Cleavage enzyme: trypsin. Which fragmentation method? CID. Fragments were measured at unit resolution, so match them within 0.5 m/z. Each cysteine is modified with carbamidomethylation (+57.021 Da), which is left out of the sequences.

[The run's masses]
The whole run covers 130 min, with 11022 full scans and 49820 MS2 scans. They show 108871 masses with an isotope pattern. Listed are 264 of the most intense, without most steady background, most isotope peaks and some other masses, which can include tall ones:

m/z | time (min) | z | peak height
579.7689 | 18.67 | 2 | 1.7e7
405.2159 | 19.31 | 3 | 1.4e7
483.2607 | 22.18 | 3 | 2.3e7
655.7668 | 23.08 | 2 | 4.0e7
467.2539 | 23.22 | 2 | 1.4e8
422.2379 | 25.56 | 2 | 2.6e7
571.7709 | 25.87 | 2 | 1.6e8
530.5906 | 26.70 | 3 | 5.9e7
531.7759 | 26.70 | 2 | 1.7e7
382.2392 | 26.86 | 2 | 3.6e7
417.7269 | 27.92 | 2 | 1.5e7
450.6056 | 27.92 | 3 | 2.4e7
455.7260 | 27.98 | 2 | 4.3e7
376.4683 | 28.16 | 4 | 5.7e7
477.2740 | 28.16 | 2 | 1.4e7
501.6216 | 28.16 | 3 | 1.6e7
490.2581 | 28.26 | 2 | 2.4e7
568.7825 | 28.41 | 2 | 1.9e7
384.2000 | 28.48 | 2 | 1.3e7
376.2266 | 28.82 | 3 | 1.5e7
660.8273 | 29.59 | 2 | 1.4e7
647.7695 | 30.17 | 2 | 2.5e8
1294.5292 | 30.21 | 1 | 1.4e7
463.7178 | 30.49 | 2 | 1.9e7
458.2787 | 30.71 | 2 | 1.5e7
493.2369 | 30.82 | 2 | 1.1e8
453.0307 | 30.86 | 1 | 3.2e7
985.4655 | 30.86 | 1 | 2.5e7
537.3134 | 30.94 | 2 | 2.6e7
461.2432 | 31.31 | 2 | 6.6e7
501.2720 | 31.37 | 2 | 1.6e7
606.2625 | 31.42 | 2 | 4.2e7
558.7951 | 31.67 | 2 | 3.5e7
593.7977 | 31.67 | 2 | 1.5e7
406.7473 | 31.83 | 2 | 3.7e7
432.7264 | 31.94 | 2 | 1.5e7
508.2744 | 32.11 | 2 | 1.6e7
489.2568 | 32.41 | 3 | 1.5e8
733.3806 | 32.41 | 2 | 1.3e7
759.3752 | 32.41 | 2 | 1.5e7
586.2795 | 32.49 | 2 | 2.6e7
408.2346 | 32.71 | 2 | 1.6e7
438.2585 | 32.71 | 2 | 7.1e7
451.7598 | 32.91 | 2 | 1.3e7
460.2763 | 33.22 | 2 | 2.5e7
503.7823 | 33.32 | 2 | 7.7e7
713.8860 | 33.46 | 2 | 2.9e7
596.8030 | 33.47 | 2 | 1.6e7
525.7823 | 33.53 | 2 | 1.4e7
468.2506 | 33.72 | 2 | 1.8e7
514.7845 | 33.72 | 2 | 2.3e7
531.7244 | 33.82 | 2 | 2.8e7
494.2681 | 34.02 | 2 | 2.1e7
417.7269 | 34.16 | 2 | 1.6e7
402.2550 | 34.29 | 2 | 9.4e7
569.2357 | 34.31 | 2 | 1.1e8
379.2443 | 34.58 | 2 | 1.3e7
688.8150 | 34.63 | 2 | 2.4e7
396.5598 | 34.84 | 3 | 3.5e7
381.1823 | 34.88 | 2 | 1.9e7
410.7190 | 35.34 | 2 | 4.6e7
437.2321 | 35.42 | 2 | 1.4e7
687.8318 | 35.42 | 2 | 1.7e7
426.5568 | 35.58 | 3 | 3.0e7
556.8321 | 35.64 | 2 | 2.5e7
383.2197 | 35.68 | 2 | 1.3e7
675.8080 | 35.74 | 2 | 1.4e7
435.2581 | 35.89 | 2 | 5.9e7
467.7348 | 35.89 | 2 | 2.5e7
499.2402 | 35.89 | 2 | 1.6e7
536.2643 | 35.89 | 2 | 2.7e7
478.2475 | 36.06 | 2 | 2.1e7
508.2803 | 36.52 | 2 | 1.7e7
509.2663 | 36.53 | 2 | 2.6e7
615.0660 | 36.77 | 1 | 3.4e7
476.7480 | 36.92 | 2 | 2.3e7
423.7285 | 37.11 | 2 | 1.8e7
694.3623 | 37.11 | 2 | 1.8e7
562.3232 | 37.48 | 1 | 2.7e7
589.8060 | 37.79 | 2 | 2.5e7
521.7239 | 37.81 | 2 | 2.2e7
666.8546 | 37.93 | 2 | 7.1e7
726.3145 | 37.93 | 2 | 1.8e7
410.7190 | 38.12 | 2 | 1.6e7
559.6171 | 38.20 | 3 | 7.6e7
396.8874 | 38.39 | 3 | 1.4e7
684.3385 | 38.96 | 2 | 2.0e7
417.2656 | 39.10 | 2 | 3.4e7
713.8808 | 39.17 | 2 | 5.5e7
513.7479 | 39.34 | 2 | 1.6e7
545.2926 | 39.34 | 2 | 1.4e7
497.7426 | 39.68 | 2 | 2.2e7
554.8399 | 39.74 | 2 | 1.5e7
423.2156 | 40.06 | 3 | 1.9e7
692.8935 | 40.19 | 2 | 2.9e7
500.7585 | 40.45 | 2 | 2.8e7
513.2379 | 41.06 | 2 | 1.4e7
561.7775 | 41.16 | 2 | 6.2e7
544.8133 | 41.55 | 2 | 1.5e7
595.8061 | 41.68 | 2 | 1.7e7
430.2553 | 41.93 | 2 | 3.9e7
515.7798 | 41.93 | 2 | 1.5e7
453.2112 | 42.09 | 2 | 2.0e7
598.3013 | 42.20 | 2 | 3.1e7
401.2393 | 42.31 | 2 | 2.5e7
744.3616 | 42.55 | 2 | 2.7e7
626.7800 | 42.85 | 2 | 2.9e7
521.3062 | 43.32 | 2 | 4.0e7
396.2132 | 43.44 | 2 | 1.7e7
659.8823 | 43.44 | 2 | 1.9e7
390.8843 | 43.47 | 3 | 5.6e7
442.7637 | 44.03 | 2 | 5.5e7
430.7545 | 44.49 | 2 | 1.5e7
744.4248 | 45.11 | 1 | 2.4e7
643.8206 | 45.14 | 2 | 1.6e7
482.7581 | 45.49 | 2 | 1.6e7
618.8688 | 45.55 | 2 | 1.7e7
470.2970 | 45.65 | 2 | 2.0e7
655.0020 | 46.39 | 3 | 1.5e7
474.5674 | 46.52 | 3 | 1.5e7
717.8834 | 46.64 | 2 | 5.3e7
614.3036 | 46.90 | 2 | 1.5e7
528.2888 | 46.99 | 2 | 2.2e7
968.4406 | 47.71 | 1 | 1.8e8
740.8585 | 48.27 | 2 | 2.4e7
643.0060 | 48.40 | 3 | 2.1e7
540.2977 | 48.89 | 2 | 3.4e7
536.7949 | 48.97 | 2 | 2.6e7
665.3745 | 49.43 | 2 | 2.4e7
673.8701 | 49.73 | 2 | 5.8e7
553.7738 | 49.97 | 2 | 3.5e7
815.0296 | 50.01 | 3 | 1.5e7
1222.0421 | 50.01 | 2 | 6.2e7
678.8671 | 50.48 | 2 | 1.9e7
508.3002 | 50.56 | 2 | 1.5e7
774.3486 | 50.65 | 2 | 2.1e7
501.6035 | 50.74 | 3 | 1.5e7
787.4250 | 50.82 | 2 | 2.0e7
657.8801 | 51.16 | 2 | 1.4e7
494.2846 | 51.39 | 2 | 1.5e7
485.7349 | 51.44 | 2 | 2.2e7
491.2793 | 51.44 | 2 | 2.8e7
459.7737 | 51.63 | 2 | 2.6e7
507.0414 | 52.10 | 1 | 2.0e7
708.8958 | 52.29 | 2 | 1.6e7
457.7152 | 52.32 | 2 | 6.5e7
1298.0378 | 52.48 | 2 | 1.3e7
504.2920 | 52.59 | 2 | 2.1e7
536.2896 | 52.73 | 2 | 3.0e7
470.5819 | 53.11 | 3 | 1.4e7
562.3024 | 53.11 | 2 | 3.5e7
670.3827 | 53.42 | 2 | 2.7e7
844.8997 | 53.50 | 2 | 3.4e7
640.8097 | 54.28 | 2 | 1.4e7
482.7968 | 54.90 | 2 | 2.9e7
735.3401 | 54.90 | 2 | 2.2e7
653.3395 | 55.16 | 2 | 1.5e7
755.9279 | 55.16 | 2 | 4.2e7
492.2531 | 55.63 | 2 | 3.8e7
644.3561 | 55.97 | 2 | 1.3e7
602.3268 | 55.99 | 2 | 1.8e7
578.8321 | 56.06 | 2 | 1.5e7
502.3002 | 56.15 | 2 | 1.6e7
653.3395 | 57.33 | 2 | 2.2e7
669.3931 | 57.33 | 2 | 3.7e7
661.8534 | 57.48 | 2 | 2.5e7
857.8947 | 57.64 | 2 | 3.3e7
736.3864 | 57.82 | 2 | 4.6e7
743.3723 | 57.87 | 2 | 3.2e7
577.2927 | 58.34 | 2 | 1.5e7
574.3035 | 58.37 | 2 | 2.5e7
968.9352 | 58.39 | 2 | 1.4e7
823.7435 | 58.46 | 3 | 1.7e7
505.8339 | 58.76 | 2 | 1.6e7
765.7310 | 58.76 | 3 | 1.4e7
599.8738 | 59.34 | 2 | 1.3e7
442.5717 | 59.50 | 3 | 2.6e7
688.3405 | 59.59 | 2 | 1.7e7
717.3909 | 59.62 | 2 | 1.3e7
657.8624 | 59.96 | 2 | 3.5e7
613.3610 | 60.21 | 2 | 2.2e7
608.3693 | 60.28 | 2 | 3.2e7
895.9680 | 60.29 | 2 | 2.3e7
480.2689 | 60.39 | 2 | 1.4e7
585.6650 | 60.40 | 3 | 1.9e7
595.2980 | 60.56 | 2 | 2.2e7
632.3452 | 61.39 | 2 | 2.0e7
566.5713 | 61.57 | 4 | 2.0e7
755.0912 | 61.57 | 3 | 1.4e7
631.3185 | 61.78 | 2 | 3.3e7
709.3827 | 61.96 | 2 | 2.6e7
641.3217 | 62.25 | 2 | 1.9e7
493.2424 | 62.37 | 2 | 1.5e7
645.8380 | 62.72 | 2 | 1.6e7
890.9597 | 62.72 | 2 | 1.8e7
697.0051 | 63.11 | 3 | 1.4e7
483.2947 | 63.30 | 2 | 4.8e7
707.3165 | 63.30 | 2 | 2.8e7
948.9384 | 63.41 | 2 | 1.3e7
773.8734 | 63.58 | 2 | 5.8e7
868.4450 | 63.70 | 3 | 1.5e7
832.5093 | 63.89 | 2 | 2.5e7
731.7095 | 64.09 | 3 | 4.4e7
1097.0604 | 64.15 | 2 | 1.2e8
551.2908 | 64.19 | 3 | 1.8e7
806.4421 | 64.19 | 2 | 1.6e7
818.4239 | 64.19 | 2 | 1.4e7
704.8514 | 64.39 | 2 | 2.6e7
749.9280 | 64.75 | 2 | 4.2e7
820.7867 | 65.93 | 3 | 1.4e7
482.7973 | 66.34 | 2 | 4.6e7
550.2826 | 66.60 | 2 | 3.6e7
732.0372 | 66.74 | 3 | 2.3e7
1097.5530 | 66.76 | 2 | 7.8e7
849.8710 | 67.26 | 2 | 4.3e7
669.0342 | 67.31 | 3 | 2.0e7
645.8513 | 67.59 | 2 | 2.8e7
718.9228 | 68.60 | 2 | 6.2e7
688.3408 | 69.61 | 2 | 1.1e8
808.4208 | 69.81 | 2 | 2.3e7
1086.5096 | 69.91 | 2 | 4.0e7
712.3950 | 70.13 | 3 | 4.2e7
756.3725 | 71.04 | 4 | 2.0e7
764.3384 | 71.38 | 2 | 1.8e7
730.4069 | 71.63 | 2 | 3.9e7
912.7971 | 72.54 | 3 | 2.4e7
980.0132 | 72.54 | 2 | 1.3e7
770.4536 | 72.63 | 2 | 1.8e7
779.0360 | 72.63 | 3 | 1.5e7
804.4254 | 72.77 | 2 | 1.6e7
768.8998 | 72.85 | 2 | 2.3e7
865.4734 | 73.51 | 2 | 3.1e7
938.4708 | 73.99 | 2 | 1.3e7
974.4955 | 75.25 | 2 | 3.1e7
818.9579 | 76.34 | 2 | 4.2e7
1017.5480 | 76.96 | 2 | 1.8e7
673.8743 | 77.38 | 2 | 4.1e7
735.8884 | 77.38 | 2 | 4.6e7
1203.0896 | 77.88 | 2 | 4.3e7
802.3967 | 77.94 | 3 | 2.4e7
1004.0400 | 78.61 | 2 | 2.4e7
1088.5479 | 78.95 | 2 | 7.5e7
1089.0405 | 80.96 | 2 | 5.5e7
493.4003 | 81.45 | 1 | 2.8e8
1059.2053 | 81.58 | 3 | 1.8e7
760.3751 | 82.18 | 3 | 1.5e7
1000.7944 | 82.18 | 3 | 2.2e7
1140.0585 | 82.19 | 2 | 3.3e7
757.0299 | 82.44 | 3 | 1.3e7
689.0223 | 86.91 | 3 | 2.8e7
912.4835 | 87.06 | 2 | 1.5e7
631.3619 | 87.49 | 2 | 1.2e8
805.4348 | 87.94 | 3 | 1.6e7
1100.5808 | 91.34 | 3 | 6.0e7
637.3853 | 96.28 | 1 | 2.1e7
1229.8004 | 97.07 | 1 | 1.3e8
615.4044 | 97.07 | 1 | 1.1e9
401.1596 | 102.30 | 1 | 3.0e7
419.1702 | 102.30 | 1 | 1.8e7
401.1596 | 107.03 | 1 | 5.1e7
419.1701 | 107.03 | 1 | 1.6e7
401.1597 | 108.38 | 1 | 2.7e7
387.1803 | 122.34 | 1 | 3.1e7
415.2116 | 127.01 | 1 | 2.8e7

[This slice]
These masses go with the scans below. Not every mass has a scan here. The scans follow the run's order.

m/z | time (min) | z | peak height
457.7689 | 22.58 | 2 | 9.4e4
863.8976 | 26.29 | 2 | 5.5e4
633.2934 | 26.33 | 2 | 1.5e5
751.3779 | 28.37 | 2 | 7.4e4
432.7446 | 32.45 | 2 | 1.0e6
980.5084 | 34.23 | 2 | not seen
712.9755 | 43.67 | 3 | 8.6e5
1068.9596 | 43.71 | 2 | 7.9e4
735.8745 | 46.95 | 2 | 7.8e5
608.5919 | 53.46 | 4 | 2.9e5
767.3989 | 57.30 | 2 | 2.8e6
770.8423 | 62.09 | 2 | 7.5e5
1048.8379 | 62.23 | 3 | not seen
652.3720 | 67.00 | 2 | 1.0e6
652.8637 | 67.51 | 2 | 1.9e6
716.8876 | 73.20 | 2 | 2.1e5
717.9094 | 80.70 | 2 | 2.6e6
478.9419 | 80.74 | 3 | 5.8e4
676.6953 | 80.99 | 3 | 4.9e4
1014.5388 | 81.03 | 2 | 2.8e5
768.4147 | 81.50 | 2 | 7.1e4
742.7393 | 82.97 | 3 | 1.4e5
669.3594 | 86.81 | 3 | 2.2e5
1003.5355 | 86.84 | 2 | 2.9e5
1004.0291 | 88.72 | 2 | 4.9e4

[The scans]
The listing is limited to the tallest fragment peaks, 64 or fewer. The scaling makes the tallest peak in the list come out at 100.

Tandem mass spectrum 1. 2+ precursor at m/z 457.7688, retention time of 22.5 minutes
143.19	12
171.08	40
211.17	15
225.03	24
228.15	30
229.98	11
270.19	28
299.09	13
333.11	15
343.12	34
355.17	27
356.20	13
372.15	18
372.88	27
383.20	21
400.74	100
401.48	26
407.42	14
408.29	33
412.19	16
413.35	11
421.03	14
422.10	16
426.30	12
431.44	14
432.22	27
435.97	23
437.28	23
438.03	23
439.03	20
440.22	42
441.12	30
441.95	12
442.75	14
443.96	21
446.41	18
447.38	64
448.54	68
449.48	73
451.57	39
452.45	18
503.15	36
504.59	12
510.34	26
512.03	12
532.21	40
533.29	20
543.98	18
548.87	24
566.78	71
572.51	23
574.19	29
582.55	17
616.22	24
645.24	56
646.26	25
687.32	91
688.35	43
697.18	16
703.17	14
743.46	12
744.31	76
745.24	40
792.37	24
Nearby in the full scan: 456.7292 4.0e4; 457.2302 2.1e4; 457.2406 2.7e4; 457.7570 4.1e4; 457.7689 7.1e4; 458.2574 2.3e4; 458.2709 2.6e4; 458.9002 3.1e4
Proposed sequence: VAVLAQGEK
Match confidence: 75%
What each peak is:
744.31 → y7+
448.54 → parent-H2O++
645.24 → y6+
745.24 → y7+ isotope
171.08 → b2+
532.21 → y5+
408.29 → y8++
270.19 → b3+
372.88 → y7++
646.26 → y6+ isotope
383.20 → b4+
333.11 → y3+
143.19 → a2+

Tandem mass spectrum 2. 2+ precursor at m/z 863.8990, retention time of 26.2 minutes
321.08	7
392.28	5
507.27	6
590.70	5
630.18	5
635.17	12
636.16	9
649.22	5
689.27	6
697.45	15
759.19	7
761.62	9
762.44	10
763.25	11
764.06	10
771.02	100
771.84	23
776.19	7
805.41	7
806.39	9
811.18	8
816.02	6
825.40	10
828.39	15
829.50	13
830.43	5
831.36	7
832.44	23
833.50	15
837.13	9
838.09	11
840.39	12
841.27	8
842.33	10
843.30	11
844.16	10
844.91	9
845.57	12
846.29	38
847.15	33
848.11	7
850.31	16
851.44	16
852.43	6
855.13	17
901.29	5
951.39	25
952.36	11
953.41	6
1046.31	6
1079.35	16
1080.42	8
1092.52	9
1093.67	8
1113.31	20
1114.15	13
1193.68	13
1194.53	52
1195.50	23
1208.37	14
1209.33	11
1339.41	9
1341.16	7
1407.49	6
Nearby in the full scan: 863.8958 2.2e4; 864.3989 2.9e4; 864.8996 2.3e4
Proposed sequence: SVFGQEQTSQQDASSK
Match confidence: 99%
What each peak is:
771.02 → y14++
951.39 → y9+
855.13 → parent-H2O++
850.31 → y8+
1079.35 → y10+
697.45 → y13++
1208.37 → y11+
635.17 → y6+
952.36 → y9+ isotope
1209.33 → y11+ isotope
763.25 → y7+
1092.52 → b10+
1080.42 → y10+ isotope
1093.67 → b10+ isotope
321.08 → y3+
776.19 → b7+
759.19 → b7-NH3+
507.27 → y5+
392.28 → y4+
630.18 → b6-H2O+

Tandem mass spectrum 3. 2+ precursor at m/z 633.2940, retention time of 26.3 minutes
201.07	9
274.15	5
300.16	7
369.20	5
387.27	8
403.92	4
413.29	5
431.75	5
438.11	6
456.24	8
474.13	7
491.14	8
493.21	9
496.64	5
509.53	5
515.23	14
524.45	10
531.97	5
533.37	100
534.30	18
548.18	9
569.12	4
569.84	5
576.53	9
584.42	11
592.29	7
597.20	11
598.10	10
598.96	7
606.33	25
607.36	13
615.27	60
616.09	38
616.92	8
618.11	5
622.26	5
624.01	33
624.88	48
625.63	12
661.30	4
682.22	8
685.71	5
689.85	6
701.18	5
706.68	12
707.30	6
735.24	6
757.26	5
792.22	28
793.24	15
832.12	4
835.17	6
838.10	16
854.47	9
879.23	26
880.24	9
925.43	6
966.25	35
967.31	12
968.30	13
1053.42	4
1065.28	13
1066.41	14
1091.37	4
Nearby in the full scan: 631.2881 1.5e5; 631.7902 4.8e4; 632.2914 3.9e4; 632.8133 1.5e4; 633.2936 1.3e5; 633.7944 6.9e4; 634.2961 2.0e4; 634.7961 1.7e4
Proposed sequence: SIVSSGEDGCVR
Match confidence: 99%
What each peak is:
533.37 → y10++
966.25 → y9+
624.01 → parent-H2O++
792.22 → y7+
879.23 → y8+
606.33 → y5+
793.24 → y7+ isotope
1065.28 → y10+
607.36 → y5+ isotope
967.31 → y9+ isotope
880.24 → y8+ isotope
201.07 → b2+
491.14 → y4+
456.24 → b5-H2O+
300.16 → b3+
735.24 → y6+
757.26 → b8-H2O+
369.20 → b4-H2O+
274.15 → y2+
832.12 → b9+
1091.37 → b11+

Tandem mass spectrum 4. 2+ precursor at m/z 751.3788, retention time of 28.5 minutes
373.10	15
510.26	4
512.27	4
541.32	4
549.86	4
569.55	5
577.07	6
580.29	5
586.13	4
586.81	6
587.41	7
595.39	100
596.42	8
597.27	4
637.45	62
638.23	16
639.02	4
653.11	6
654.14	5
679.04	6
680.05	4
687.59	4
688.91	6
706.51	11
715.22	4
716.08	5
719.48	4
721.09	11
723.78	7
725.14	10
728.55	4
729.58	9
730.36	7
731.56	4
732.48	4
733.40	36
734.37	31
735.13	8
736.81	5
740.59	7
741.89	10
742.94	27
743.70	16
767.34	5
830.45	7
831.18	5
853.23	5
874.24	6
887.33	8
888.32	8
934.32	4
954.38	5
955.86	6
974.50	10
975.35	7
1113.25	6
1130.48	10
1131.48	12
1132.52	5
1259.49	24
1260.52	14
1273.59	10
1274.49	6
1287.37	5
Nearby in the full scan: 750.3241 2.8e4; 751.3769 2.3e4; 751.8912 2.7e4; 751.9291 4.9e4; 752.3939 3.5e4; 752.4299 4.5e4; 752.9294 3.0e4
Proposed sequence: NNPTTSGPGVSTLEK
Match confidence: 99%
What each peak is:
637.45 → y13++
733.40 → y7+
974.50 → y10+
1273.59 → y13+
887.33 → y9+
830.45 → y8+
975.35 → y10+ isotope
1274.49 → y13+ isotope
510.26 → b5-H2O+

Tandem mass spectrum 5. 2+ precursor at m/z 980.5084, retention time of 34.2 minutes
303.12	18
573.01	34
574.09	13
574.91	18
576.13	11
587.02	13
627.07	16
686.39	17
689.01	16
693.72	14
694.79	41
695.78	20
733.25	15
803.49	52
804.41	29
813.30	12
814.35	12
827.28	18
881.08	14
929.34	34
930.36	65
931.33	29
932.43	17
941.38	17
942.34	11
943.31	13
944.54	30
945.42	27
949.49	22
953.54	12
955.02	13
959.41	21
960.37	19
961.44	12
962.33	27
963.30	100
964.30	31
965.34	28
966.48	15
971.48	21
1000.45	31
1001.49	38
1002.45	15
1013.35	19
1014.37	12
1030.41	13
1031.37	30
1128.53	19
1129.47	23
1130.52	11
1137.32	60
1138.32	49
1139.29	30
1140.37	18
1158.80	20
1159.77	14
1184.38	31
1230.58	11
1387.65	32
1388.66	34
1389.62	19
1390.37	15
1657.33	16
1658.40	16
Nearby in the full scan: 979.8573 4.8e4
Proposed sequence: no peptide assigned

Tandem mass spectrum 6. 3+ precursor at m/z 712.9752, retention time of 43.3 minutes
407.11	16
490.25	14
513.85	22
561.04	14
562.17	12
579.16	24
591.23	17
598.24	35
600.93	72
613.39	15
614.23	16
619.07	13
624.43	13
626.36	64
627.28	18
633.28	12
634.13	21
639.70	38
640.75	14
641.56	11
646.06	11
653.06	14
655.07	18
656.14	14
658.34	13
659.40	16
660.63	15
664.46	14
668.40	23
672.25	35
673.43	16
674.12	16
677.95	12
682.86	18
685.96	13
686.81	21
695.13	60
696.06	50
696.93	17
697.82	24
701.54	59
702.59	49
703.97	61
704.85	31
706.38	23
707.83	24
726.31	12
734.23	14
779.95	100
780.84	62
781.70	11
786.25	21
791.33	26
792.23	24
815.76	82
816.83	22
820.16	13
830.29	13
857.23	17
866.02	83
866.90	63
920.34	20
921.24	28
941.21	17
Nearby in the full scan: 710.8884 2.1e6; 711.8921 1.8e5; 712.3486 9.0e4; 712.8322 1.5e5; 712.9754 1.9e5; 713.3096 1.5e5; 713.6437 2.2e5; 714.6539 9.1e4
Proposed sequence: YGWTAFCGPAGPHGQASCGR
Match confidence: 99%
What each peak is:
779.95 → y15++
866.02 → y17++
815.76 → y16++
626.36 → y13++
639.70 → y18+++
598.24 → y12++
579.16 → b5+
706.38 → y14++
513.85 → y10++
407.11 → b3+
490.25 → b4-H2O+
726.31 → b6+
633.28 → b12++

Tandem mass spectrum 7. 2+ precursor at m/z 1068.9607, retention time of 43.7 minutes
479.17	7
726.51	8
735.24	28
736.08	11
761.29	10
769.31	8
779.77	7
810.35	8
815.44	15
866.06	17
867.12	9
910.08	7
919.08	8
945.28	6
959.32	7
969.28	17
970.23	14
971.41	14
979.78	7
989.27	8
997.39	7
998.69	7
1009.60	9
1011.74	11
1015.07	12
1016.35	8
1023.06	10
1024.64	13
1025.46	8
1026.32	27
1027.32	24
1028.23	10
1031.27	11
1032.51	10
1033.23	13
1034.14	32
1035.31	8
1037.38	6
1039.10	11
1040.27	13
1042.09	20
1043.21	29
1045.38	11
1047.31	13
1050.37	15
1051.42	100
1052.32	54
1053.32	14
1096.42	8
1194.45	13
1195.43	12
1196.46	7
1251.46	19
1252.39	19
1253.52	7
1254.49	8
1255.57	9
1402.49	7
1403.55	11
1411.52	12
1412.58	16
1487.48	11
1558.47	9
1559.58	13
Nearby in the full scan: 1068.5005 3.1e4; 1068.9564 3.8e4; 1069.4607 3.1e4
Same neutral mass as scan 6, in a different charge state and at about the same time. Recurring here: that scan's y15++, y16++ and y17++.
Proposed sequence: YGWTAFCGPAGPHGQASCGR
Match confidence: 99%
What each peak is:
735.24 → y7+
1026.32 → y10+
1251.46 → y13+
866.06 → y17++
969.28 → y9+
815.44 → y16++
1194.45 → y12+
1040.27 → b9+
1559.58 → a15+
1195.43 → y12+ isotope
1411.52 → y14+
736.08 → y7+ isotope
1558.47 → y15+
959.32 → y18++
779.77 → y15++
1402.49 → b13+
479.17 → y4+

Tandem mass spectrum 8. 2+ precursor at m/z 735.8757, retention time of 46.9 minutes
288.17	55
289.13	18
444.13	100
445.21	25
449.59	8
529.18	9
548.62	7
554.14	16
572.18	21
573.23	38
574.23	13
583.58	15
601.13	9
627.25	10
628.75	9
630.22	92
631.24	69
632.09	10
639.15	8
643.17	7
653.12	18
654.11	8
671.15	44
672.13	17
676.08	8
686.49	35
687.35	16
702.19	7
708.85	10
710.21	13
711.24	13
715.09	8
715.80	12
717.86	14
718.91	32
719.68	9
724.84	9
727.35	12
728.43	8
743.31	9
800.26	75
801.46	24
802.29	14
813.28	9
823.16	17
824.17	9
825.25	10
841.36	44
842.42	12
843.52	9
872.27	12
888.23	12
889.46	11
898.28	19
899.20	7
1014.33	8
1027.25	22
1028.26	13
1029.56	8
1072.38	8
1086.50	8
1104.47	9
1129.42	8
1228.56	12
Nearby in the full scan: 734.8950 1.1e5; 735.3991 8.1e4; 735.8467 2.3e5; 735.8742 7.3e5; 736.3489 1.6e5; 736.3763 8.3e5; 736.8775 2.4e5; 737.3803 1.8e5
Proposed sequence: ELVDDVGIGEPATR
Match confidence: 99%
What each peak is:
444.13 → y4+
630.22 → y6+
800.26 → y8+
671.15 → b6+
841.36 → b8+
573.23 → y5+
445.21 → y4+ isotope
801.46 → y8+ isotope
1027.25 → b10+
572.18 → b5+
898.28 → b9+
653.12 → b6-H2O+
672.13 → b6+ isotope
554.14 → b5-H2O+
1028.26 → b10+ isotope
710.21 → b7-H2O+
574.23 → y5+ isotope
842.42 → b8+ isotope
1228.56 → y12+
743.31 → y7+
813.28 → a8+
1014.33 → y10+
654.11 → b6-H2O+ isotope
1129.42 → y11+
899.20 → b9+ isotope
643.17 → a6+

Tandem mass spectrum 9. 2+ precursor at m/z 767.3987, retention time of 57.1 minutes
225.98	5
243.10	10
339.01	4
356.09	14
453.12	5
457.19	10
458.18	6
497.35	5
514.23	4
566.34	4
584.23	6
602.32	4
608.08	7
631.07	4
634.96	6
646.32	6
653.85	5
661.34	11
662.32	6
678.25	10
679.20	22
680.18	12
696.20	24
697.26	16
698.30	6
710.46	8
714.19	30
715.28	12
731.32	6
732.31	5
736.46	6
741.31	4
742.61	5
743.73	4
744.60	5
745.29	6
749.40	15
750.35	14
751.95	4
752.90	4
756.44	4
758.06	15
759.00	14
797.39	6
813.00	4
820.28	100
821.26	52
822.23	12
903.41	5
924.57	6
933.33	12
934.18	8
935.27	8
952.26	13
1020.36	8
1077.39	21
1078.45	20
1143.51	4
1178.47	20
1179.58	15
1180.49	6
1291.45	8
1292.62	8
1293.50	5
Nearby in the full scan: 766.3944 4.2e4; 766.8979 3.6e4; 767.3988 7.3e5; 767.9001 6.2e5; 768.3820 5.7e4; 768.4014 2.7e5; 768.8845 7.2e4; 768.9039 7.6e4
Proposed sequence: NQLTGSIPDSFGGLK
Match confidence: 99%
What each peak is:
820.28 → y8+
821.26 → y8+ isotope
714.19 → b7+
696.20 → b7-H2O+
1077.39 → y11+
1178.47 → y12+
758.06 → parent-H2O++
1179.58 → y12+ isotope
356.09 → b3+
715.28 → b7+ isotope
933.33 → y9+
457.19 → b4+
243.10 → y2-NH3+ or b2+
934.18 → y9+ isotope
1020.36 → y10+
710.46 → y14++
608.08 → y6+
584.23 → b6-NH3+
646.32 → y13++
225.98 → b2-NH3+
1143.51 → b11-NH3+
339.01 → b3-NH3+
514.23 → b5+

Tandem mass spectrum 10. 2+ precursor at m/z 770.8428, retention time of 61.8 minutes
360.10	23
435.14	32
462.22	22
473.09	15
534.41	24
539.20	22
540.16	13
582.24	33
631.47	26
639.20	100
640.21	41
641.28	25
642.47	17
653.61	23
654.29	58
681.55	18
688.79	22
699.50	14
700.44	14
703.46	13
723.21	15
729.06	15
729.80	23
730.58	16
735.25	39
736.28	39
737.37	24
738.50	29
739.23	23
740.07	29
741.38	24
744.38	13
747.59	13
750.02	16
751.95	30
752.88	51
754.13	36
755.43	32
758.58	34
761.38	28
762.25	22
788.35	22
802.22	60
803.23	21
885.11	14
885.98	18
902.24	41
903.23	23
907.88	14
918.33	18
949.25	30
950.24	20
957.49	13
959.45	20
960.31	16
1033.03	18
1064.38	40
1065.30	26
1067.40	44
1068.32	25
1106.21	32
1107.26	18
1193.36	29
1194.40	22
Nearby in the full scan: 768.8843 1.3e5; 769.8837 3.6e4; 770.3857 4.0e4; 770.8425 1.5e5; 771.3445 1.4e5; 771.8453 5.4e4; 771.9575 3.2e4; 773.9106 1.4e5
Proposed sequence: AYLEDFYGFCQK
Match confidence: 99%
What each peak is:
639.20 → y5+
802.22 → y6+
902.24 → b7+
640.21 → y5+ isotope
1064.38 → y8+
735.25 → y11++
582.24 → y4+
435.14 → y3+
1106.21 → b9+
949.25 → y7+
1193.36 → y9+
1065.30 → y8+ isotope
903.23 → b7+ isotope
739.23 → b6+
1194.40 → y9+ isotope
803.23 → y6+ isotope
950.24 → y7+ isotope
1107.26 → b9+ isotope

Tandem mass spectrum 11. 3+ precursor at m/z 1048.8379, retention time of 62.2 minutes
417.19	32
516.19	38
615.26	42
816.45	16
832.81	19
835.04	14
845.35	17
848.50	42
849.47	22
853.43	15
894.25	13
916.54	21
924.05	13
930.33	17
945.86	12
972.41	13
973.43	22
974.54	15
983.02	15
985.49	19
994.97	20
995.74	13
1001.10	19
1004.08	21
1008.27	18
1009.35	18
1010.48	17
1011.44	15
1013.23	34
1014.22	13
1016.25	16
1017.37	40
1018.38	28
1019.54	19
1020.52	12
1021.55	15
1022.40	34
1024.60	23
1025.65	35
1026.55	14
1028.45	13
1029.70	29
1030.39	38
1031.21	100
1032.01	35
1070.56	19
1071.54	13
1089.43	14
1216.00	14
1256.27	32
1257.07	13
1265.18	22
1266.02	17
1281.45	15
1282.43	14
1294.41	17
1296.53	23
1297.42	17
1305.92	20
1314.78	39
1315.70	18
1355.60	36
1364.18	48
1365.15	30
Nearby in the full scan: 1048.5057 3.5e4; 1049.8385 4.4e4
Proposed sequence: VIFTYNSLDKDGTMTYGGYSDTVVVNQR isolated at M+1
Match confidence: 90%
What each peak is:
1364.18 → b25++
615.26 → y5+
1017.37 → y9+
1314.78 → b24++
516.19 → y4+
417.19 → y3+
1018.38 → y9+ isotope
1296.53 → b11+
1265.18 → b23++
916.54 → b16-H2O++
930.33 → y8+
1294.41 → y12+
1297.42 → b11+ isotope
845.35 → y15++
1216.00 → b22++

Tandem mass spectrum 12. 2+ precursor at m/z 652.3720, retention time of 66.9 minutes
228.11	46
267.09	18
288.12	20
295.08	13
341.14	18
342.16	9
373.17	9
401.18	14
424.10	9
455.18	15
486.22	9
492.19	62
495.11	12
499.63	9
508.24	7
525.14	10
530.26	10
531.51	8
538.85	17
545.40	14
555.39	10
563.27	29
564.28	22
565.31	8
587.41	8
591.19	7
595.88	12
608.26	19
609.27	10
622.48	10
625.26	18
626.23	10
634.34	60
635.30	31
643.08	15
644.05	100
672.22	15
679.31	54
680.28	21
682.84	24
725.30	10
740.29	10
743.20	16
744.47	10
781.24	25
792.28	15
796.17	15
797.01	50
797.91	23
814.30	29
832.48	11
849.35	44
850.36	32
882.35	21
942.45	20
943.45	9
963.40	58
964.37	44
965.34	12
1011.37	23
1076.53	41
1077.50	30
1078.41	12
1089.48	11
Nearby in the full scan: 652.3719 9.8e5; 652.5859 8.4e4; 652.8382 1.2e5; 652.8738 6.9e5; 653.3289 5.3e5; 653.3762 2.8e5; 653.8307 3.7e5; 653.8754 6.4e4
Proposed sequence: ININGIDYILR
Match confidence: 99%
What each peak is:
963.40 → y8+
679.31 → y5+
228.11 → b2+
964.37 → y8+ isotope
849.35 → y7+
1076.53 → y9+
1077.50 → y9+ isotope
564.28 → y4+
680.28 → y5+ isotope
288.12 → y2+
608.26 → b6-NH3+
341.14 → b3+
625.26 → b6+
538.85 → y9++
792.28 → y6+
455.18 → b4+
401.18 → y3+
495.11 → b5-NH3+
595.88 → y10++
609.27 → b6-NH3+ isotope
626.23 → b6+ isotope
740.29 → b7+
565.31 → y4+ isotope

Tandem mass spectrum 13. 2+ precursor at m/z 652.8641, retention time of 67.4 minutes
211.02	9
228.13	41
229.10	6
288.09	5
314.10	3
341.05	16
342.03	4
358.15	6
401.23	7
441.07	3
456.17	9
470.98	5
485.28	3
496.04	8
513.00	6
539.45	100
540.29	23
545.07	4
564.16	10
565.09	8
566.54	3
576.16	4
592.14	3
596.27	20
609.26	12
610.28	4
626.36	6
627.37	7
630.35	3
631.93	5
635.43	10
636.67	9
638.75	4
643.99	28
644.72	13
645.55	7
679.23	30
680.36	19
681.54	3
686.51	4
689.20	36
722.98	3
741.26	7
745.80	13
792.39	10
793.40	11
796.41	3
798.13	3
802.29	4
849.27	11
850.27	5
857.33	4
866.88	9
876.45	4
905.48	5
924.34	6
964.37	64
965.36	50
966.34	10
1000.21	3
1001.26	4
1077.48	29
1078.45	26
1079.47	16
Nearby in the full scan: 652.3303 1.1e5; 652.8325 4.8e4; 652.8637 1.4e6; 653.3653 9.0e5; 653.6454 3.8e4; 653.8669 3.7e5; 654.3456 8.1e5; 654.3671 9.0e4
Against scan 12, this peptide measures about 0.98 Da heavier. The peaks in common include scan 12's b3+, y2+, y3+, y4+, y5+, y6+, y7+ and y10++.
Proposed sequence: ININ[Deamidated]GIDYILR
Match confidence: 99%
What each peak is:
539.45 → y9++
964.37 → y8+
965.36 → y8+ isotope
228.13 → b2+
679.23 → y5+
1077.48 → y9+
643.99 → parent-H2O++
596.27 → y10++
341.05 → b3+
644.72 → parent-NH3++
609.26 → b6-NH3+
849.27 → y7+
792.39 → y6+
564.16 → y4+
211.02 → b2-NH3+
456.17 → b4+
496.04 → b5-NH3+
741.26 → b7+
401.23 → y3+
513.00 → b5+
626.36 → b6+
850.27 → y7+ isotope
288.09 → y2+
610.28 → b6-NH3+ isotope

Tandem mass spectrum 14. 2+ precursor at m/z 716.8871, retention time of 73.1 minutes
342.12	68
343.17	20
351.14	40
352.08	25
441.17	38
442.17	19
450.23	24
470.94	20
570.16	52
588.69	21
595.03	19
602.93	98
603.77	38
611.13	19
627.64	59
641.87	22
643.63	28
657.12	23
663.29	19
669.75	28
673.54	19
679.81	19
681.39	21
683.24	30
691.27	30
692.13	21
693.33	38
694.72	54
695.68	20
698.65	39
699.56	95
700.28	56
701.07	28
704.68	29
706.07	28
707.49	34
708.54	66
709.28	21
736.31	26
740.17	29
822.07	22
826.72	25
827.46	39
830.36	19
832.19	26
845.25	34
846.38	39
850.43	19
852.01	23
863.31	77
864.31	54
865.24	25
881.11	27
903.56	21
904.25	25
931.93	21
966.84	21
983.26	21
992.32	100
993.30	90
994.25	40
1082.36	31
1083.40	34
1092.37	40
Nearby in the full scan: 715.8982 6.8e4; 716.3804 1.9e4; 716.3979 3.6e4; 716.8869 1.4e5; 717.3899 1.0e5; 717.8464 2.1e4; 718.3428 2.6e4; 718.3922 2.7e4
Proposed sequence: DILVEGLNEVGFK
Match confidence: 99%
What each peak is:
992.32 → y9+
602.93 → y11++
863.31 → y8+
342.12 → b3+
864.31 → y8+ isotope
570.16 → b5+
351.14 → y3+
693.33 → y6+
441.17 → b4+
707.49 → parent-H2O++
1082.36 → b10+
740.17 → b7+
450.23 → y4+
983.26 → b9+

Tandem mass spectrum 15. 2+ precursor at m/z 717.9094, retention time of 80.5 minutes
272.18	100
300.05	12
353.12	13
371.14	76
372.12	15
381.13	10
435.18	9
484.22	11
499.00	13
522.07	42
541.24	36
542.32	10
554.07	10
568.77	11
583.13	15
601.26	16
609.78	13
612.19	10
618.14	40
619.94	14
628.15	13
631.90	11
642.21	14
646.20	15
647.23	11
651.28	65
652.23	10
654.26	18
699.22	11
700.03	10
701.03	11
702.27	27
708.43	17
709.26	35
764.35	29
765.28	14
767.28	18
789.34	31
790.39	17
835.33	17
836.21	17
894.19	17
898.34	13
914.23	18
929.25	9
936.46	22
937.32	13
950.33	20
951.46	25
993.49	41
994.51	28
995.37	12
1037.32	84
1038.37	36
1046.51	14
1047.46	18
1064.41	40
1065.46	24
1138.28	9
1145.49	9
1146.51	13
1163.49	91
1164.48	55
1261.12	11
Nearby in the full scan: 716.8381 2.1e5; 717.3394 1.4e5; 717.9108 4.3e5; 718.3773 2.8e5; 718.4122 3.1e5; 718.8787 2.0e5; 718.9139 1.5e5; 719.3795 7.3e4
Proposed sequence: SIQLGFFTGLVPR
Match confidence: 99%
What each peak is:
272.18 → y2+
1163.49 → b11+
371.14 → y3+
1164.48 → b11+ isotope
993.49 → y9+
1064.41 → b10+
618.14 → y11++
541.24 → y5+
789.34 → y7+
994.51 → y9+ isotope
951.46 → b9+
1065.46 → b10+ isotope
936.46 → y8+
1047.46 → b10-NH3+
790.39 → y7+ isotope
646.20 → b6+
372.12 → y3+ isotope
1046.51 → b10-H2O+
642.21 → y6+
1146.51 → b11-NH3+
353.12 → y3-H2O+
937.32 → y8+ isotope
484.22 → y4+
542.32 → y5+ isotope
1145.49 → b11-H2O+

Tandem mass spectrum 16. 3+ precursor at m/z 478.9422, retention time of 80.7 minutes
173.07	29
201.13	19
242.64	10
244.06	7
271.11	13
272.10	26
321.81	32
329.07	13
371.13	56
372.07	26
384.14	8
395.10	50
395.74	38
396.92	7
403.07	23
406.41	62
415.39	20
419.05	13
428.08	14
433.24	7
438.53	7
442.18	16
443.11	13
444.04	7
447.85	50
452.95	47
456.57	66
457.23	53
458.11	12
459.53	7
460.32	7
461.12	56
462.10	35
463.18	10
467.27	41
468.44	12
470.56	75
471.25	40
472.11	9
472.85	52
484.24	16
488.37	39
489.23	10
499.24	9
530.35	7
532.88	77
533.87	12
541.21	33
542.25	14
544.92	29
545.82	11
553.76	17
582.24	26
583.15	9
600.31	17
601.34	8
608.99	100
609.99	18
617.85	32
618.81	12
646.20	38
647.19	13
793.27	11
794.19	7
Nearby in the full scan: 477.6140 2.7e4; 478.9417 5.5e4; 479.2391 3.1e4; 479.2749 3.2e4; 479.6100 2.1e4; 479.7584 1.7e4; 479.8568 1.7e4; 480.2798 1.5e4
Same neutral mass as scan 15, in a different charge state and at about the same time. Shared peaks include that scan's b6+, y2+, y3+, y4+, y5+ and y11++.
Proposed sequence: SIQLGFFTGLVPR
Match confidence: 99%
What each peak is:
532.88 → b10++
371.13 → y3+
472.85 → parent-H2O+++
395.10 → y7++
447.85 → b8++
467.27 → b9-H2O++ or y4-NH3+
646.20 → b6+
541.21 → y5+
617.85 → y11++
321.81 → y6++
173.07 → a2+
272.10 → y2+
582.24 → b11++
201.13 → b2+
553.76 → y10++
442.18 → b4+
484.24 → y4+
542.25 → y5+ isotope
271.11 → y5++
329.07 → b3+
647.19 → b6+ isotope
793.27 → b7+
242.64 → y4++
499.24 → b5+
794.19 → b7+ isotope
438.53 → b8-H2O++

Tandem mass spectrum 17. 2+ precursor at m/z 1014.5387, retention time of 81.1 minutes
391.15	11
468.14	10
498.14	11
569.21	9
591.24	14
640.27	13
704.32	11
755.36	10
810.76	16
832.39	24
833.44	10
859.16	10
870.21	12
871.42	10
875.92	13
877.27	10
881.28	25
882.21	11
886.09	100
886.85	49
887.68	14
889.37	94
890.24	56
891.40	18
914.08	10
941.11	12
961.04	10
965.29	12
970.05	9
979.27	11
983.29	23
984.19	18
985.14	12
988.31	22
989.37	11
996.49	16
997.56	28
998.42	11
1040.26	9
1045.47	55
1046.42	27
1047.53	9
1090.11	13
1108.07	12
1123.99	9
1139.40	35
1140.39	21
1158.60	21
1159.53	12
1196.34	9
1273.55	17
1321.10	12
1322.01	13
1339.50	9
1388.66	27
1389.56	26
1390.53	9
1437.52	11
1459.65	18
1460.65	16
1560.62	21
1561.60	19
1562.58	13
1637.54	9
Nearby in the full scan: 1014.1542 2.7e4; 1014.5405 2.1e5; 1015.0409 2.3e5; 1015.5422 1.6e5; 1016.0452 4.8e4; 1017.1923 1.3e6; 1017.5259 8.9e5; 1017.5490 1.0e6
Proposed sequence: AGEPITADDLGVGGALTVLMK
Match confidence: 99%
What each peak is:
886.09 → y18++
889.37 → y9+
890.24 → y9+ isotope
1045.47 → y11+
1139.40 → b12+
1388.66 → y14+
1046.42 → y11+ isotope
1389.56 → y14+ isotope
832.39 → y8+
983.29 → b10+
988.31 → y10+
1560.62 → y16+
1158.60 → y12+
1140.39 → b12+ isotope
1561.60 → y16+ isotope
1459.65 → y15+
984.19 → b10+ isotope
1273.55 → y13+
1460.65 → y15+ isotope
591.24 → y5+
640.27 → b7+
1159.53 → y12+ isotope
870.21 → b9+
965.29 → b10-H2O+
704.32 → y6+
391.15 → y3+
1437.52 → b16+
989.37 → y10+ isotope
833.44 → y8+ isotope
755.36 → b8+
468.14 → b5+
1040.26 → b11+
1196.34 → b13+
569.21 → b6+

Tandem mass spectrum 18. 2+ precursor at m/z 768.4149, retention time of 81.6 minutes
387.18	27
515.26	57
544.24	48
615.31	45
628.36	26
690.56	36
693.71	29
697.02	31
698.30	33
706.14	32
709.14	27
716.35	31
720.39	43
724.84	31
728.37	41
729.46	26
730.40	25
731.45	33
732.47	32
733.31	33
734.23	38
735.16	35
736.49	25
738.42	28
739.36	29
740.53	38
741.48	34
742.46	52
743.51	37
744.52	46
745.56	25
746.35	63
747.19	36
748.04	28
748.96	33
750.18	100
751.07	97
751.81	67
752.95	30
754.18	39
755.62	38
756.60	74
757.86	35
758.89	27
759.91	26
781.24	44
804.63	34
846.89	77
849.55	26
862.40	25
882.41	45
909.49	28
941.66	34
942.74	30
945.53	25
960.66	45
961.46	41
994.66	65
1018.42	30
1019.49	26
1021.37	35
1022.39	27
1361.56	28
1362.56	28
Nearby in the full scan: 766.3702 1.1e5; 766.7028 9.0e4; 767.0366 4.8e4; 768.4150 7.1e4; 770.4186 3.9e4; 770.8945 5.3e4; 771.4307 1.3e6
Proposed sequence: AFEAVDQFLQIVR
Match confidence: 60%
What each peak is:
515.26 → y4+
1021.37 → b9+
1018.42 → y8+
1362.56 → b12+ isotope
1361.56 → b12+
387.18 → y3+
1022.39 → b9+ isotope
628.36 → y5+

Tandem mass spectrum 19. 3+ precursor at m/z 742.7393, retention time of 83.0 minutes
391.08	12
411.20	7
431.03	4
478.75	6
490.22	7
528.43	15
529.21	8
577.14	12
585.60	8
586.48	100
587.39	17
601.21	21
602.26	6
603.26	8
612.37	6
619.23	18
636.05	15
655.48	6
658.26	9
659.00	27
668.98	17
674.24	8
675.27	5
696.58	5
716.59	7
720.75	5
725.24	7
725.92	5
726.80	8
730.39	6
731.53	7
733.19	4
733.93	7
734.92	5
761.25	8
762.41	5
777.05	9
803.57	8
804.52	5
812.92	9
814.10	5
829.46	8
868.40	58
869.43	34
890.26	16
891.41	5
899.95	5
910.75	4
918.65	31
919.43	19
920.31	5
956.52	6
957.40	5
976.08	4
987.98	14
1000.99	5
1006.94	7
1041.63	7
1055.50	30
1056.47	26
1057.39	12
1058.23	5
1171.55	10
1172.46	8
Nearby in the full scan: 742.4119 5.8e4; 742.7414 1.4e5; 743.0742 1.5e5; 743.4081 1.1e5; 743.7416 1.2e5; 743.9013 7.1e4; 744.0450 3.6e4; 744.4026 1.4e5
Proposed sequence: TLYSALHGLVPALESAIVDQ[Deamidated]K
Match confidence: 90%
What each peak is:
586.48 → y11++
918.65 → b18++
1055.50 → b10+
668.98 → b13++
890.26 → y8+
636.05 → y12++
528.43 → b10++
577.14 → b11++ or y11-H2O++
391.08 → y3+
1171.55 → y11+
812.92 → b16++
777.05 → b15++
761.25 → y7+
603.26 → y5+
1172.46 → y11+ isotope
674.24 → y6+
490.22 → y4+
956.52 → b9+
478.75 → b9++
612.37 → b12++
891.41 → y8+ isotope
957.40 → b9+ isotope
720.75 → y14++
976.08 → b19++

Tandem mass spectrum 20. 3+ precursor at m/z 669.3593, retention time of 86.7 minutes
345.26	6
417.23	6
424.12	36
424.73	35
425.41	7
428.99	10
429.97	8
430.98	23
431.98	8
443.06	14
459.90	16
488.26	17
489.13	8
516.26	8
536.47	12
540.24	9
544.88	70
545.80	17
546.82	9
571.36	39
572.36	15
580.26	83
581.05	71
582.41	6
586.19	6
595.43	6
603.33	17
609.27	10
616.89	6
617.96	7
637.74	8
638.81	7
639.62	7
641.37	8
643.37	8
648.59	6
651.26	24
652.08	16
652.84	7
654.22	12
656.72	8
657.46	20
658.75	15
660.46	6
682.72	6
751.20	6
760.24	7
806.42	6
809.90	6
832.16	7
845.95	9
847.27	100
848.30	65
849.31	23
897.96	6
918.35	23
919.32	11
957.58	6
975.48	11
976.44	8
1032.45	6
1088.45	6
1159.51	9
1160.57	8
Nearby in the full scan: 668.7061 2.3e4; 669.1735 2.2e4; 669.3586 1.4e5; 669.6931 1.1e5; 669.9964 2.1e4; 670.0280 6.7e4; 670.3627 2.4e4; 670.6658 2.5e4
Proposed sequence: TTLTAALTMALAPFGNSTPK
Match confidence: 99%
What each peak is:
847.27 → y8+
580.26 → b12++
544.88 → b11++
848.30 → y8+ isotope
571.36 → b12-H2O++
424.12 → y8++
918.35 → y9+
603.33 → y6+
488.26 → b5+ or b10++
459.90 → y9++
654.22 → b7-H2O+
919.32 → y9+ isotope
975.48 → b10+
845.95 → y17++
1159.51 → b12+
516.26 → y10++
1160.57 → b12+ isotope
976.44 → b10+ isotope
345.26 → y3+
586.19 → y6-NH3+
1088.45 → b11+
417.23 → b4+

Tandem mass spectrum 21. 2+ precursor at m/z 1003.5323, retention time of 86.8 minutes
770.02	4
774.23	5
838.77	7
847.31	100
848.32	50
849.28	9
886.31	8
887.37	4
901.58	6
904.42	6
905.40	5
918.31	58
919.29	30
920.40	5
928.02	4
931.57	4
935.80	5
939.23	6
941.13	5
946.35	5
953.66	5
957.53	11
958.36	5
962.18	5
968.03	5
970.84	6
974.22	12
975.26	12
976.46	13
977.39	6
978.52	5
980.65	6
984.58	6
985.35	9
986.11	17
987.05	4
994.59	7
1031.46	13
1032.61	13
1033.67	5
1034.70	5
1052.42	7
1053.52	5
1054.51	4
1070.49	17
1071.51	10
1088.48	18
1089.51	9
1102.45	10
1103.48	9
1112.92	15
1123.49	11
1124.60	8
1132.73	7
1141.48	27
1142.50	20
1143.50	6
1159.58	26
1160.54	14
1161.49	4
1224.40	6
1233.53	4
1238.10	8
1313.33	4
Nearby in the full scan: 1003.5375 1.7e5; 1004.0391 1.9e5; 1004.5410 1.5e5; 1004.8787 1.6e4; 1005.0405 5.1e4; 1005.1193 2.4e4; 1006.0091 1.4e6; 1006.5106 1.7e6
The same neutral mass as scan 20, at another charge and at about the same time. Recurring here: scan 20's b10+, b11+, b12+, y8+ and y9+.
Proposed sequence: TTLTAALTMALAPFGNSTPK
Match confidence: 90%
What each peak is:
847.31 → y8+
918.31 → y9+
848.32 → y8+ isotope
919.29 → y9+ isotope
1141.48 → b12-H2O+
1159.58 → b12+
1142.50 → b12-H2O+ isotope
1088.48 → b11+
1070.49 → b11-H2O+
1160.54 → b12+ isotope
1031.46 → y10+
975.26 → b10+
1071.51 → b11-H2O+ isotope
1102.45 → y11+
1089.51 → b11+ isotope
886.31 → b9-H2O+
904.42 → b9+
1233.53 → y12+

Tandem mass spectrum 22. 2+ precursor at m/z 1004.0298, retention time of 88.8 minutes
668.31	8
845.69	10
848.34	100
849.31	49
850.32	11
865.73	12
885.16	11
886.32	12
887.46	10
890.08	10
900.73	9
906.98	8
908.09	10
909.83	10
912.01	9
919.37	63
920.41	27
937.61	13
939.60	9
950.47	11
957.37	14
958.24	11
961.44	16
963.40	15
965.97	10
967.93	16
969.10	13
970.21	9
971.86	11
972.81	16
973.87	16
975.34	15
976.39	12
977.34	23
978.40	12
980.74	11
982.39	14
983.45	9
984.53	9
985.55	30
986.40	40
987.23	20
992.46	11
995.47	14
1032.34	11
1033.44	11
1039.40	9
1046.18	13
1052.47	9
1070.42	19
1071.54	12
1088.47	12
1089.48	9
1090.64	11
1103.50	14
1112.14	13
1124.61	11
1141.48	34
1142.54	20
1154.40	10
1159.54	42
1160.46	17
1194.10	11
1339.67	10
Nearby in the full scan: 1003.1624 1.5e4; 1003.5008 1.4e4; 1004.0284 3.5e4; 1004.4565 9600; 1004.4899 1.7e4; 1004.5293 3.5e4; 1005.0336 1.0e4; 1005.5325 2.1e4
Proposed sequence: TTLTAALTMALAPFGN[Deamidated]STPK
Match confidence: 40%
What each peak is:
848.34 → y8+
919.37 → y9+
849.31 → y8+ isotope
1159.54 → b12+
1141.48 → b12-H2O+
920.41 → y9+ isotope
1142.54 → b12-H2O+ isotope
1160.46 → b12+ isotope
1103.50 → y11+
1088.47 → b11+
886.32 → b9-H2O+
1089.48 → b11+ isotope
668.31 → y13++

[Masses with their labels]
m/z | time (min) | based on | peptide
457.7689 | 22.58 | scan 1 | VAVLAQGEK (uncertain)
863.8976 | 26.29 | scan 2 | SVFGQEQTSQQDASSK
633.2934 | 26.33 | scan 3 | SIVSSGEDGCVR
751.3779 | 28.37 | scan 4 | NNPTTSGPGVSTLEK
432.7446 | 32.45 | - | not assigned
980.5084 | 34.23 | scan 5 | not assigned
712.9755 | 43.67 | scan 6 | YGWTAFCGPAGPHGQASCGR
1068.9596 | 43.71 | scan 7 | YGWTAFCGPAGPHGQASCGR
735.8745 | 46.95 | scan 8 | ELVDDVGIGEPATR
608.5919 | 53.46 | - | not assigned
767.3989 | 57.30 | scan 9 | NQLTGSIPDSFGGLK
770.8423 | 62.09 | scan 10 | AYLEDFYGFCQK
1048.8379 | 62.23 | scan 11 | VIFTYNSLDKDGTMTYGGYSDTVVVNQR isolated at M+1
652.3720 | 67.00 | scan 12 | ININGIDYILR
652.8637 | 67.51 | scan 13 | ININ[Deamidated]GIDYILR
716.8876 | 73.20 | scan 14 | DILVEGLNEVGFK
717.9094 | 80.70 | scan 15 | SIQLGFFTGLVPR
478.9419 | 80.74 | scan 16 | SIQLGFFTGLVPR
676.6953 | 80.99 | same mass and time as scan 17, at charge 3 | AGEPITADDLGVGGALTVLMK
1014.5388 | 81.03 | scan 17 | AGEPITADDLGVGGALTVLMK
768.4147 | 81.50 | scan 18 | AFEAVDQFLQIVR (uncertain)
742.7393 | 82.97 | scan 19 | TLYSALHGLVPALESAIVDQ[Deamidated]K
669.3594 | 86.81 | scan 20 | TTLTAALTMALAPFGNSTPK
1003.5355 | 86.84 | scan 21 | TTLTAALTMALAPFGNSTPK
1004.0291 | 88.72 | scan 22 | TTLTAALTMALAPFGN[Deamidated]STPK (only a guess)